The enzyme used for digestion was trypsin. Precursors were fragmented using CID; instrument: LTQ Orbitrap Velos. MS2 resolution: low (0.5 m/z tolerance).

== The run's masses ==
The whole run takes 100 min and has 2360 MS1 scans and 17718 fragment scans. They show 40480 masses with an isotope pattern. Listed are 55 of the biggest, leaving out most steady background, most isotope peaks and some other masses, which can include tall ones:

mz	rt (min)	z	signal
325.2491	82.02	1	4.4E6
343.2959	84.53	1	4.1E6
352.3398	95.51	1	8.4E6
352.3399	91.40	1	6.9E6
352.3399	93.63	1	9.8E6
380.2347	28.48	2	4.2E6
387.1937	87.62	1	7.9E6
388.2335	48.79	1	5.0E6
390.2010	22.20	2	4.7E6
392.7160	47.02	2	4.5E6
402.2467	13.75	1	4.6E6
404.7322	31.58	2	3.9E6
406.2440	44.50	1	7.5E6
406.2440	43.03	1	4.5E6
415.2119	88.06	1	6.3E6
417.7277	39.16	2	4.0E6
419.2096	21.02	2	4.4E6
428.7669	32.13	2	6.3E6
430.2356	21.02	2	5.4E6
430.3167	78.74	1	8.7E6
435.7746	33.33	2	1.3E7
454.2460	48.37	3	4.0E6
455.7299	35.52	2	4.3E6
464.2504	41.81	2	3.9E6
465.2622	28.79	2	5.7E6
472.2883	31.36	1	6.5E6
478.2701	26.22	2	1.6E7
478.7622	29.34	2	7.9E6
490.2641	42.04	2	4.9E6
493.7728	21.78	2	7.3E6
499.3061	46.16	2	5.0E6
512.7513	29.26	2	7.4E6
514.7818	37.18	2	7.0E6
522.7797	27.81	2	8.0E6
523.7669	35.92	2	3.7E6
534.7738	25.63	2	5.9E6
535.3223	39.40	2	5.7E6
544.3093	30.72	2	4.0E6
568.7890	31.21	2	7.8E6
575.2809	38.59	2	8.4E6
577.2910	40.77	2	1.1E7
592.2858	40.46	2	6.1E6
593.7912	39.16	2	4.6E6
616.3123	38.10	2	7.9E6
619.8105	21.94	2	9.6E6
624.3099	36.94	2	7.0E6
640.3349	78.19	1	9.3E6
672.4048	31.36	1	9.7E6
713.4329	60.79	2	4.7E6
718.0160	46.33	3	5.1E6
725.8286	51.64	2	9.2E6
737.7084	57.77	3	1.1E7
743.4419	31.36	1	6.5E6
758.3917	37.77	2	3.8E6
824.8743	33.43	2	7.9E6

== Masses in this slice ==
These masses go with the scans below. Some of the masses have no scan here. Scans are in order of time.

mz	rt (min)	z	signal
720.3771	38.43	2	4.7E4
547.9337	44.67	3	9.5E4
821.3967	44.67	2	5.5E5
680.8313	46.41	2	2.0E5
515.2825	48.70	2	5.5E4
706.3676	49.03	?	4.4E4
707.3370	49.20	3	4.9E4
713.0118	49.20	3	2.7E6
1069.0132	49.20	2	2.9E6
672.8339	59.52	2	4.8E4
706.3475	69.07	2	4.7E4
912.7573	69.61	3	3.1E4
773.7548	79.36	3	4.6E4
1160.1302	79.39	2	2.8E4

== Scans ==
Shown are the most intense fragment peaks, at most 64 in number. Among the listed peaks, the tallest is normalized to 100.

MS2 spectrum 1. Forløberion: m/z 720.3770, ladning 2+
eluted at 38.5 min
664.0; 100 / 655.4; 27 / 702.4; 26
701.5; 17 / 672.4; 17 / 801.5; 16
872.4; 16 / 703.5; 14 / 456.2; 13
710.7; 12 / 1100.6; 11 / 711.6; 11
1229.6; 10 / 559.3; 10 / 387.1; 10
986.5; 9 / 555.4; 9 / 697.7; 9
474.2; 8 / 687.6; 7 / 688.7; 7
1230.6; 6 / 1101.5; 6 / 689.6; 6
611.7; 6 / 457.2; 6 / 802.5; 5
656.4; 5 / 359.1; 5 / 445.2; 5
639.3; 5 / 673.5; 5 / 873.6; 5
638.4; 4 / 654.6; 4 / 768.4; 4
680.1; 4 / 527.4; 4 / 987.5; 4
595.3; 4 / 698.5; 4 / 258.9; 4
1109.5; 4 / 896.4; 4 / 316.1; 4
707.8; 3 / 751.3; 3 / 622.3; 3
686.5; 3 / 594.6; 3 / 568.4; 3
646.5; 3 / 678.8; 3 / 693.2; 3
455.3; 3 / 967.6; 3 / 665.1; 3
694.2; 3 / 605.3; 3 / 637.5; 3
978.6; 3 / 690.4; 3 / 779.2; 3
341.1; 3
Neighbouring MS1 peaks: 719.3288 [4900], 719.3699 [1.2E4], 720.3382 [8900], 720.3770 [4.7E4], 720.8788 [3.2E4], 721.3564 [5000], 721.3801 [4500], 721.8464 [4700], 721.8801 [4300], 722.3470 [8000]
Peak identities: 445.2 -> y4, 559.3 -> y5, 672.4 -> y6, 801.5 -> y7, 872.4 -> y8, 986.5 -> y9, 1100.6 -> y10, 1229.6 -> y11, 664.0 -> y12(2+), 568.4 -> b5, 639.3 -> b6, 768.4 -> b7, 1109.5 -> b10, 622.3 -> b6-NH3, 751.3 -> b7-NH3, 673.5 -> y6 iso1, 802.5 -> y7 iso1, 873.6 -> y8 iso1, 987.5 -> y9 iso1, 1101.5 -> y10 iso1, 1230.6 -> y11 iso1
Likeliest peptide: LPENNAELNNLAK
Chance of being right: 0.99

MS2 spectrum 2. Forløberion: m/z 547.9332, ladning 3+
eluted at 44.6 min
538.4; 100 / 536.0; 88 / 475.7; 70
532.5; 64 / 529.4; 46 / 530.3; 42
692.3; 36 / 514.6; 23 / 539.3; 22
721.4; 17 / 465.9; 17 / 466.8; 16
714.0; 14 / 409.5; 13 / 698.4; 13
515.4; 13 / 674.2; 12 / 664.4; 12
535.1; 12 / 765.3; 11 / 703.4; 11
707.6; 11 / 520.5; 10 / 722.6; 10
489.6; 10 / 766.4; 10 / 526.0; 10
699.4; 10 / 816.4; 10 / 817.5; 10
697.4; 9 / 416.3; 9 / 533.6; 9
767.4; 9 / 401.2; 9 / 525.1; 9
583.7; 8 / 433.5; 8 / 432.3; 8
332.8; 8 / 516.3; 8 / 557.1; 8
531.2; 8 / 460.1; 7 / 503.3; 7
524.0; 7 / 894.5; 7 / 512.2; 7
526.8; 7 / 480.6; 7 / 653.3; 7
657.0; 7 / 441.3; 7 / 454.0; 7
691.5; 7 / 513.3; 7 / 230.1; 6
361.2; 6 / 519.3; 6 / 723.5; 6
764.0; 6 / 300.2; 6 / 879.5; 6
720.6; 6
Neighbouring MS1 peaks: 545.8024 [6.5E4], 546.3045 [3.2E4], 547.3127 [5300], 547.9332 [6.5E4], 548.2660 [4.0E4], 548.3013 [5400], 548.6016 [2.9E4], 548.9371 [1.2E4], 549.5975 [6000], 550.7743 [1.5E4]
Peak identities: 664.4 -> y6, 332.8 -> y6(2+), 721.4 -> y7, 361.2 -> y7(2+), 475.7 -> y9(2+), 657.0 -> y12(2+), 707.6 -> y13(2+), 692.3 -> b6, 538.4 -> b10(2+), 703.4 -> y7-H2O, 441.3 -> b4-NH3, 512.2 -> b5-NH3, 674.2 -> b6-H2O, 653.3 -> b12-H2O(2+), 529.4 -> b10-H2O(2+) or b5
Likeliest peptide: IDTQAYTQGPTFSGR
Chance of being right: 0.99

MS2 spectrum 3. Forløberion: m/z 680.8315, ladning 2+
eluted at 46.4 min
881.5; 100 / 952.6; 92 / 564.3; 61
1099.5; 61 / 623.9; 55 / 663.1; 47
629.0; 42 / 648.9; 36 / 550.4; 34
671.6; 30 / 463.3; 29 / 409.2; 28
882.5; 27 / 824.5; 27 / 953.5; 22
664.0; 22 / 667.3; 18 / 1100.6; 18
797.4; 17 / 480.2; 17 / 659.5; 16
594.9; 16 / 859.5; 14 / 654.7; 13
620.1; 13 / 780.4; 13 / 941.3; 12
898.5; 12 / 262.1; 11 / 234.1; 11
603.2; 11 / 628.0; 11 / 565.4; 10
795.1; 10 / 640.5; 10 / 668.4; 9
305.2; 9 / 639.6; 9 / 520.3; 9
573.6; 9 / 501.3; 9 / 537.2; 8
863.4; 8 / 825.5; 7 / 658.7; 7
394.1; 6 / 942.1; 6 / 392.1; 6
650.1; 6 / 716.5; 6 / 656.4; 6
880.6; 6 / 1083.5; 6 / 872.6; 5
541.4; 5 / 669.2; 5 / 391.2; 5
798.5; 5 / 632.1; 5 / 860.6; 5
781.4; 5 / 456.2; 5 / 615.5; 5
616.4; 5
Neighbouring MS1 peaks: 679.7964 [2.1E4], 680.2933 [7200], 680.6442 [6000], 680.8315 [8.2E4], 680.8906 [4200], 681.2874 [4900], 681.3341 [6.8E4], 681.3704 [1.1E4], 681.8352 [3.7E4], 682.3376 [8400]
Peak identities: 305.2 -> y3, 463.3 -> y5, 564.3 -> y6, 824.5 -> y8, 881.5 -> y9, 952.6 -> y10, 1099.5 -> y11, 550.4 -> y11(2+), 623.9 -> y12(2+), 262.1 -> b2, 409.2 -> b3, 480.2 -> b4, 537.2 -> b5, 797.4 -> b7, 898.5 -> b8, 541.4 -> y11-H2O(2+), 391.2 -> b3-H2O, 392.1 -> b3-NH3, 520.3 -> b5-NH3, 667.3 -> b6-NH3, 780.4 -> b7-NH3, 234.1 -> a2, 656.4 -> a6, 671.6 -> parent-H2O(2+), 565.4 -> y6 iso1, 668.4 -> b6-NH3 iso1, 781.4 -> b7-NH3 iso1, 798.5 -> b7 iso1, 825.5 -> y8 iso1, 882.5 -> y9 iso1, 953.5 -> y10 iso1, 1100.6 -> y11 iso1
Likeliest peptide: NFM(ox)AGFITGTTGK
Chance of being right: 0.99

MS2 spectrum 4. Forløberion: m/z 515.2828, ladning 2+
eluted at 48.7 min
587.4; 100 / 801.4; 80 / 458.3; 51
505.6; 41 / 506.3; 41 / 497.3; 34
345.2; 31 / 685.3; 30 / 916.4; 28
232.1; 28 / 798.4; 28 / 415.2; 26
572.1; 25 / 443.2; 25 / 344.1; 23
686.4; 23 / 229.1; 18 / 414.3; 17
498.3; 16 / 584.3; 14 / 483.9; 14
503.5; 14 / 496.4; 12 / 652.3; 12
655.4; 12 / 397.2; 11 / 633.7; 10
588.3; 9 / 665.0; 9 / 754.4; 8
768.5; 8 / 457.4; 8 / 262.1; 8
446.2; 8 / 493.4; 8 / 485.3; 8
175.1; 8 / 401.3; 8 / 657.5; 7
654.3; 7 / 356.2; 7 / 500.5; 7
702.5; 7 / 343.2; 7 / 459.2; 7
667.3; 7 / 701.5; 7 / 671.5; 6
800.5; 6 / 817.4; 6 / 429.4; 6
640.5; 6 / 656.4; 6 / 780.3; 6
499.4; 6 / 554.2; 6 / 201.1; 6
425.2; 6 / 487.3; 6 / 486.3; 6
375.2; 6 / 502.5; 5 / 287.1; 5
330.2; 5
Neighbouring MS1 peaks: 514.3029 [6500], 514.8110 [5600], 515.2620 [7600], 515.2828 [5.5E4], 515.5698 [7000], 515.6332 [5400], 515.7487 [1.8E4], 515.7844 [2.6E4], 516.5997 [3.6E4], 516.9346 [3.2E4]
Peak identities: 175.1 -> y1, 232.1 -> y2, 345.2 -> y3, 458.3 -> y4, 587.4 -> y5, 686.4 -> y6, 801.4 -> y7, 401.3 -> y7(2+), 916.4 -> y8, 229.1 -> b2, 344.1 -> b3, 443.2 -> b4, 572.1 -> b5, 685.3 -> b6, 798.4 -> b7, 425.2 -> b4-H2O, 554.2 -> b5-H2O, 667.3 -> b6-H2O, 780.3 -> b7-H2O, 201.1 -> a2, 415.2 -> a4, 506.3 -> parent-H2O(2+), 459.2 -> y4 iso1, 588.3 -> y5 iso1
Likeliest peptide: IDDVELIGR
Chance of being right: 0.99

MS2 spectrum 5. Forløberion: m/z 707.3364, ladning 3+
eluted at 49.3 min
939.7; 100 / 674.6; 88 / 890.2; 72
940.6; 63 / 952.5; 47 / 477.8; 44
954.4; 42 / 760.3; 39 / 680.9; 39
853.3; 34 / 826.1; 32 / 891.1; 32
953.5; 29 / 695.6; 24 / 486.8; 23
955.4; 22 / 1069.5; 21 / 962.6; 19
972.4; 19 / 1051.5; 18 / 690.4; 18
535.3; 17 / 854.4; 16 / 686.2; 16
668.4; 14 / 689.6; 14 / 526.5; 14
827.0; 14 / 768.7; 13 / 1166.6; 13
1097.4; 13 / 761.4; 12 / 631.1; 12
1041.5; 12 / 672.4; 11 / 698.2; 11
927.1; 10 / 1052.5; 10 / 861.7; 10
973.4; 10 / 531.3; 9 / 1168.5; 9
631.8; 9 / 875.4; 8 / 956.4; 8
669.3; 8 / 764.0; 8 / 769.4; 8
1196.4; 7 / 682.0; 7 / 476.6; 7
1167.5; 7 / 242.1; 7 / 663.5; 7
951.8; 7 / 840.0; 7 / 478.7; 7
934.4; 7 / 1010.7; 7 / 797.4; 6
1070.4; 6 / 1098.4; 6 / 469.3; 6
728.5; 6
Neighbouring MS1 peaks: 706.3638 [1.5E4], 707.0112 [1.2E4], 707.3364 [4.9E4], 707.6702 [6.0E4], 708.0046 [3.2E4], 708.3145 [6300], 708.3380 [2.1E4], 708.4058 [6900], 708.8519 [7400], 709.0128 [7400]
Peak identities: 531.3 -> y4, 760.3 -> y6, 875.4 -> y7, 972.4 -> y8, 486.8 -> y8(2+), 1069.5 -> y9, 535.3 -> y9(2+), 1168.5 -> y10, 797.4 -> y13(2+), 927.1 -> y16(2+), 962.6 -> y17(2+), 690.4 -> b7, 853.3 -> b8, 952.5 -> b9, 1051.5 -> b10, 526.5 -> b10(2+), 680.9 -> b13(2+), 672.4 -> b7-H2O, 934.4 -> b9-H2O, 761.4 -> y6 iso1, 854.4 -> b8 iso1, 953.5 -> b9 iso1, 1052.5 -> b10 iso1, 1070.4 -> y9 iso1
Likeliest peptide: VPAGTTYYVVN(-nh3)PDNDENLR
Chance of being right: 0.90

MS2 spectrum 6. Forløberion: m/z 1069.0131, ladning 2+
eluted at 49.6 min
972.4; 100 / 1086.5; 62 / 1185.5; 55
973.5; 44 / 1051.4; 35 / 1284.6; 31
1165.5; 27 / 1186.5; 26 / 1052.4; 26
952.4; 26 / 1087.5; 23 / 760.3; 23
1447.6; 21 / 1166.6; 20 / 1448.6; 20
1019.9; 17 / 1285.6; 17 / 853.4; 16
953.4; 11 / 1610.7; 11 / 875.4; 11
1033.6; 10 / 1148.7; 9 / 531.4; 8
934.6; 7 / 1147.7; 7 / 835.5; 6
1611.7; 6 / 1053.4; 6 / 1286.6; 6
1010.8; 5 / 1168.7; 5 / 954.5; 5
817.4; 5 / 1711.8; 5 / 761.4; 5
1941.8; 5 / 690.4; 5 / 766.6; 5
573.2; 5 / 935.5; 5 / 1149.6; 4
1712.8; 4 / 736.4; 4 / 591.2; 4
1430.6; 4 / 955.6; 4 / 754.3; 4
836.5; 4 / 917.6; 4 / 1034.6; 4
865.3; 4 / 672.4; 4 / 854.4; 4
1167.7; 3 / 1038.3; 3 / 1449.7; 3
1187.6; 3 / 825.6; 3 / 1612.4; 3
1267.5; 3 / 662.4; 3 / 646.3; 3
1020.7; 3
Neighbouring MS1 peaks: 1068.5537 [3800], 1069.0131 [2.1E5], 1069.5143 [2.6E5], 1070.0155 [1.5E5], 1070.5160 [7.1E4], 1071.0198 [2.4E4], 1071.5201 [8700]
Relative to scan 5, this peptide measures about 17.02 Da heavier. Shared peaks include that scan's b7, b8, b9, b10, y4, y6, y7 and y8. Shifted by that mass: scan 5's y9 to 1086.5, y10 to 1185.5.
Peak identities: 531.4 -> y4, 646.3 -> y5, 760.3 -> y6, 875.4 -> y7, 972.4 -> y8, 1086.5 -> y9, 1185.5 -> y10, 1284.6 -> y11, 1447.6 -> y12, 1610.7 -> y13, 1711.8 -> y14, 1019.9 -> y18(2+), 690.4 -> b7, 853.4 -> b8, 952.4 -> b9, 1051.4 -> b10, 1165.5 -> b11, 1267.5 -> y11-NH3, 1430.6 -> y12-NH3, 672.4 -> b7-H2O, 835.5 -> b8-H2O, 934.6 -> b9-H2O, 1033.6 -> b10-H2O, 662.4 -> a7, 761.4 -> y6 iso1, 836.5 -> b8-H2O iso1, 854.4 -> b8 iso1, 953.4 -> b9 iso1, 973.5 -> y8 iso1, 1034.6 -> b10-H2O iso1, 1052.4 -> b10 iso1, 1087.5 -> y9 iso1, 1166.6 -> b11 iso1, 1186.5 -> y10 iso1, 1285.6 -> y11 iso1, 1448.6 -> y12 iso1, 1611.7 -> y13 iso1, 1712.8 -> y14 iso1
Likeliest peptide: VPAGTTYYVVNPDNDENLR
Chance of being right: 0.99

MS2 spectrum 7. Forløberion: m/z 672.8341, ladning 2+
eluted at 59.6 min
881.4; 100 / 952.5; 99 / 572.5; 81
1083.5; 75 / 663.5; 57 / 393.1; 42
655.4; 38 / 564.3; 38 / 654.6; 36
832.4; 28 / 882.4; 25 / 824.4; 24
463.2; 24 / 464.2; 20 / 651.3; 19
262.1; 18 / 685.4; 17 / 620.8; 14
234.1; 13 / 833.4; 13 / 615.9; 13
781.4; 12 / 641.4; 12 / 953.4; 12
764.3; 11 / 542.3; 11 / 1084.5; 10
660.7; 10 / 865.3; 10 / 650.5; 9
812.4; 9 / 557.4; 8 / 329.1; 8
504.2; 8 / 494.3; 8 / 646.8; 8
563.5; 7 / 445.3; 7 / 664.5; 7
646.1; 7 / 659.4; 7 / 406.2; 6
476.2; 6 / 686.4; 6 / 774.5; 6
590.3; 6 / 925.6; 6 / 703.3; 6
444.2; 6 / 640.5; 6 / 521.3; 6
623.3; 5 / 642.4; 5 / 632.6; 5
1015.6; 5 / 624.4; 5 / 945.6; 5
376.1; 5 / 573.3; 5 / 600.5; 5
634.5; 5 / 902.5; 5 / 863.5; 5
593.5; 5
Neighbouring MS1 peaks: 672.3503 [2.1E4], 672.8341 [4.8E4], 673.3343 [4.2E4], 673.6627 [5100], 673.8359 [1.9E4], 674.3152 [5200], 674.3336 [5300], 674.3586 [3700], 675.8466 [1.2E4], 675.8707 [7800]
Compared with scan 3, the neutral mass is about 15.99 Da lighter. Shared peaks include that scan's b2, y5, y6, y8, y9 and y10. Shifted by that mass: that scan's b3 to 393.1, b4 to 464.2, b5 to 521.3, b7 to 781.4, b8 to 882.4.
Peak identities: 406.2 -> y4, 463.2 -> y5, 564.3 -> y6, 824.4 -> y8, 881.4 -> y9, 952.5 -> y10, 1083.5 -> y11, 542.3 -> y11(2+), 615.9 -> y12(2+), 262.1 -> b2, 393.1 -> b3, 464.2 -> b4, 521.3 -> b5, 781.4 -> b7, 882.4 -> b8, 445.3 -> y5-H2O, 659.4 -> y7-H2O, 863.5 -> y9-H2O, 376.1 -> b3-NH3, 504.2 -> b5-NH3, 651.3 -> b6-NH3, 764.3 -> b7-NH3, 865.3 -> b8-NH3, 234.1 -> a2, 663.5 -> parent-H2O(2+), 953.4 -> y10 iso1, 1084.5 -> y11 iso1
Likeliest peptide: NFMAGFITGTTGK
Chance of being right: 0.99

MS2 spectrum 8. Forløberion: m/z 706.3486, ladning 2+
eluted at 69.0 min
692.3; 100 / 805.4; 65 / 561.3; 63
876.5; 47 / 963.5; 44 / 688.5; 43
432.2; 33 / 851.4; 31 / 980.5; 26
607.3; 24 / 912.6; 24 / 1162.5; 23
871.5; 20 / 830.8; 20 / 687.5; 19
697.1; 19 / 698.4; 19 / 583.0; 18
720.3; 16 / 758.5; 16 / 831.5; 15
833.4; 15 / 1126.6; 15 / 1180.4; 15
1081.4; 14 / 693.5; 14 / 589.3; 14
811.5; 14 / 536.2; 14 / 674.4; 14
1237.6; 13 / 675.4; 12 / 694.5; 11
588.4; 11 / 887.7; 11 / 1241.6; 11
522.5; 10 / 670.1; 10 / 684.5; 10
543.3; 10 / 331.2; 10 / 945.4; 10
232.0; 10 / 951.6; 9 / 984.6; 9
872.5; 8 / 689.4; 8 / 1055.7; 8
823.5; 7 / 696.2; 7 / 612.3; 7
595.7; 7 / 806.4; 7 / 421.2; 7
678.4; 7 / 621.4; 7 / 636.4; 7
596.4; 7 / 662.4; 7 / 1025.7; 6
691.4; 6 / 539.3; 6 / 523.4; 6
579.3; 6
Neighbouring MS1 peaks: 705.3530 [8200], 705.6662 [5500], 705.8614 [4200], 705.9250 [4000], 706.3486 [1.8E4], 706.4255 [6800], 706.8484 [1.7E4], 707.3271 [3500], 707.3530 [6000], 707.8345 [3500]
Peak identities: 232.0 -> y2, 331.2 -> y3, 432.2 -> y4, 561.3 -> y5, 692.3 -> y6, 805.4 -> y7, 876.5 -> y8, 963.5 -> y9, 1126.6 -> y10, 1241.6 -> y11, 621.4 -> y11(2+), 536.2 -> b5, 607.3 -> b6, 720.3 -> b7, 851.4 -> b8, 980.5 -> b9, 1081.4 -> b10, 1237.6 -> b12, 543.3 -> y5-H2O, 612.3 -> y11-H2O(2+), 589.3 -> b6-H2O, 833.4 -> b8-H2O, 1162.5 -> b11-H2O, 421.2 -> a4, 579.3 -> a6, 823.5 -> a8, 693.5 -> y6 iso1, 806.4 -> y7 iso1
Likeliest peptide: GLDYSALMETVGR
Chance of being right: 0.99

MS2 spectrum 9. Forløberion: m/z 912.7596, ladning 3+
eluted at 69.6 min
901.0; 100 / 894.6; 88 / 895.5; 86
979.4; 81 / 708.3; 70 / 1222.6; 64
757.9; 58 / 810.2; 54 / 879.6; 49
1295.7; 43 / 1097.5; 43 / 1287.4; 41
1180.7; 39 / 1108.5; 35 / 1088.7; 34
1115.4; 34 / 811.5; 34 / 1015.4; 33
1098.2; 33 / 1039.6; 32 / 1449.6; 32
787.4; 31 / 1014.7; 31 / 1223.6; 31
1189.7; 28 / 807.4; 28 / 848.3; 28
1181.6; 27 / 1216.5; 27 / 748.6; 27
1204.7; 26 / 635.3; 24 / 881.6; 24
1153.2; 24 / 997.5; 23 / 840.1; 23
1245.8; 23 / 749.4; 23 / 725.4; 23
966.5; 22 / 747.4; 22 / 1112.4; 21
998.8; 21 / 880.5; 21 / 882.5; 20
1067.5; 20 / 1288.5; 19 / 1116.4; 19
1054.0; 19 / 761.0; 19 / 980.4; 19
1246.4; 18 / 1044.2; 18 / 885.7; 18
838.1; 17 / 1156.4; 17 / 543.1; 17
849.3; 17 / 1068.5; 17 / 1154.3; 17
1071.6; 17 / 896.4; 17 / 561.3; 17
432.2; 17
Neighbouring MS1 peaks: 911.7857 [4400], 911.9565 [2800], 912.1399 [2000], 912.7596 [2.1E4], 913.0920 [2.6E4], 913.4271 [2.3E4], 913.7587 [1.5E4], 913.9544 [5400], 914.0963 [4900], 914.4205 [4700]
Peak identities: 432.2 -> y4, 561.3 -> y5, 708.3 -> y6, 807.4 -> y7, 979.4 -> y9, 1108.5 -> y10, 1222.6 -> y11, 1449.6 -> y13, 725.4 -> y13(2+), 761.0 -> y14(2+), 1097.5 -> y20(2+), 1189.7 -> y22(2+), 543.1 -> b5, 787.4 -> b7, 1115.4 -> b10, 1216.5 -> b11, 1287.4 -> b12, 757.9 -> b14(2+), 879.6 -> b16(2+), 1015.4 -> b19(2+), 1088.7 -> b20(2+), 1153.2 -> b21(2+), 1246.4 -> b23(2+), 1295.7 -> b24(2+), 838.1 -> y16-H2O(2+), 966.5 -> y18-H2O(2+), 635.3 -> b12-H2O(2+), 980.4 -> y9 iso1, 1116.4 -> b10 iso1, 1223.6 -> y11 iso1, 1288.5 -> b12 iso1
Likeliest peptide: QTEPSPFEQATANLNEGDVFEGEVK
Chance of being right: 0.98

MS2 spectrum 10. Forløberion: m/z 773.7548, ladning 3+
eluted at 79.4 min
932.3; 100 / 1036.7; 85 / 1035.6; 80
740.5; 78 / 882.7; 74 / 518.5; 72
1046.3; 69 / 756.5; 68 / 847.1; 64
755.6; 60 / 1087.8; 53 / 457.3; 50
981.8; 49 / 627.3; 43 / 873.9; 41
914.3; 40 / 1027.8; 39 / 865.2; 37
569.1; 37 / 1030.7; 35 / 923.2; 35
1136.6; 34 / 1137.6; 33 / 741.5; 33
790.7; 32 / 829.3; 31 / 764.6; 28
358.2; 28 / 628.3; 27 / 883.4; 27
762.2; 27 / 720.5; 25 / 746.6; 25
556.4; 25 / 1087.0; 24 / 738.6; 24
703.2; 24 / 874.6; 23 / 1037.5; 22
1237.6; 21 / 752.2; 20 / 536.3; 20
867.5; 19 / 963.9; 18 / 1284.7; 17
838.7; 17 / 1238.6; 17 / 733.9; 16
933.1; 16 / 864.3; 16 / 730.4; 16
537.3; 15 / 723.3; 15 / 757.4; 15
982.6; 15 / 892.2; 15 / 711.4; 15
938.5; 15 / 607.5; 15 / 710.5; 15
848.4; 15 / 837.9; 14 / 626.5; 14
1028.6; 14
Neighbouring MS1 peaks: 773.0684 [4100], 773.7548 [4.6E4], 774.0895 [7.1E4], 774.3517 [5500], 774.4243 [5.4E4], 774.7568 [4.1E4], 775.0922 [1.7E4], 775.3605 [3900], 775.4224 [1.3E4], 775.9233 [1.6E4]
Peak identities: 536.3 -> y4, 607.5 -> y5, 720.5 -> y6, 867.5 -> y7, 938.5 -> y8, 1035.6 -> y9, 1136.6 -> y10, 569.1 -> y10(2+), 1237.6 -> y11, 790.7 -> y14(2+), 847.1 -> y15(2+), 882.7 -> y16(2+), 932.3 -> y17(2+), 981.8 -> y18(2+), 1046.3 -> y19(2+), 358.2 -> b3, 457.3 -> b4, 556.4 -> b5, 627.3 -> b6, 740.5 -> b7, 1284.7 -> b12, 1030.7 -> b19(2+), 1087.0 -> b20(2+), 837.9 -> y15-H2O(2+), 518.5 -> y9(2+) or y4-H2O, 741.5 -> b7 iso1, 1238.6 -> y11 iso1
Likeliest peptide: DIEVVAINDLTTPAM(ox)LAYLLK
Chance of being right: 0.99

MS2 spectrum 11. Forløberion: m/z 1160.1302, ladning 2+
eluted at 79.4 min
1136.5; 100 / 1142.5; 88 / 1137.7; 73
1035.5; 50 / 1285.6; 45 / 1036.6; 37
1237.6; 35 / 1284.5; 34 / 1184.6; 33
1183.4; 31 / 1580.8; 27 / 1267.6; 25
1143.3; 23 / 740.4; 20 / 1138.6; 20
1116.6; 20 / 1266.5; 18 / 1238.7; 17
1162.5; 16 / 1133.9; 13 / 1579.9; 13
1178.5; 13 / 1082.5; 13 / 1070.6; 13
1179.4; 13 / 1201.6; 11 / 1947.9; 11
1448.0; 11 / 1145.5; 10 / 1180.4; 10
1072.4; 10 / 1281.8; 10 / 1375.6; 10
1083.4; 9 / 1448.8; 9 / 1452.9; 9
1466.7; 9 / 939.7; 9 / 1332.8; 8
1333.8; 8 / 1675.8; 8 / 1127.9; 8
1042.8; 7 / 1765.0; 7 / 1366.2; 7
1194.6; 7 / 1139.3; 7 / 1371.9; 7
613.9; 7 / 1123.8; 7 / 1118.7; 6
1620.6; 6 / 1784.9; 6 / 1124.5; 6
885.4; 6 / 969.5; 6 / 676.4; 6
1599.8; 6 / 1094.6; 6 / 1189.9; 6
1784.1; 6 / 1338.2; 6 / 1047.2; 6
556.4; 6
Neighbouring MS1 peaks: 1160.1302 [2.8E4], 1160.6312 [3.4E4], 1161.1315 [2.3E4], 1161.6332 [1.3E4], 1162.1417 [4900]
Same neutral mass as scan 10, in a different charge state and at about the same time. Shared peaks include scan 10's b5, b7, b12, y9, y10 and y11.
Peak identities: 1035.5 -> y9, 1136.5 -> y10, 1237.6 -> y11, 1579.9 -> y14, 556.4 -> b5, 740.4 -> b7, 969.5 -> b9, 1082.5 -> b10, 1183.4 -> b11, 1284.5 -> b12, 1452.9 -> b14, 1599.8 -> b15, 1118.7 -> y10-H2O, 1332.8 -> y12-H2O, 1448.8 -> y13-NH3, 1675.8 -> y15-NH3, 1266.5 -> b12-H2O, 1267.6 -> b12-NH3, 1036.6 -> y9 iso1, 1083.4 -> b10 iso1, 1137.7 -> y10 iso1, 1238.7 -> y11 iso1, 1333.8 -> y12-H2O iso1
Likeliest peptide: DIEVVAINDLTTPAM(ox)LAYLLK
Chance of being right: 0.90

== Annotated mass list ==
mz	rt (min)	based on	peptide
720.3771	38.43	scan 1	LPENNAELNNLAK
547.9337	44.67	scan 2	IDTQAYTQGPTFSGR
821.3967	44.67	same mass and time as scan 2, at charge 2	IDTQAYTQGPTFSGR
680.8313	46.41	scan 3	NFM(ox)AGFITGTTGK
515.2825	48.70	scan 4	IDDVELIGR
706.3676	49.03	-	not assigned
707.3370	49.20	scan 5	VPAGTTYYVVN(-nh3)PDNDENLR
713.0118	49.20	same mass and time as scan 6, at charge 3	VPAGTTYYVVNPDNDENLR
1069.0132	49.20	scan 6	VPAGTTYYVVNPDNDENLR
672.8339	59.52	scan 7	NFMAGFITGTTGK
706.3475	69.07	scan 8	GLDYSALMETVGR
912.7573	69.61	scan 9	QTEPSPFEQATANLNEGDVFEGEVK
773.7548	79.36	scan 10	DIEVVAINDLTTPAM(ox)LAYLLK
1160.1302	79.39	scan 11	DIEVVAINDLTTPAM(ox)LAYLLK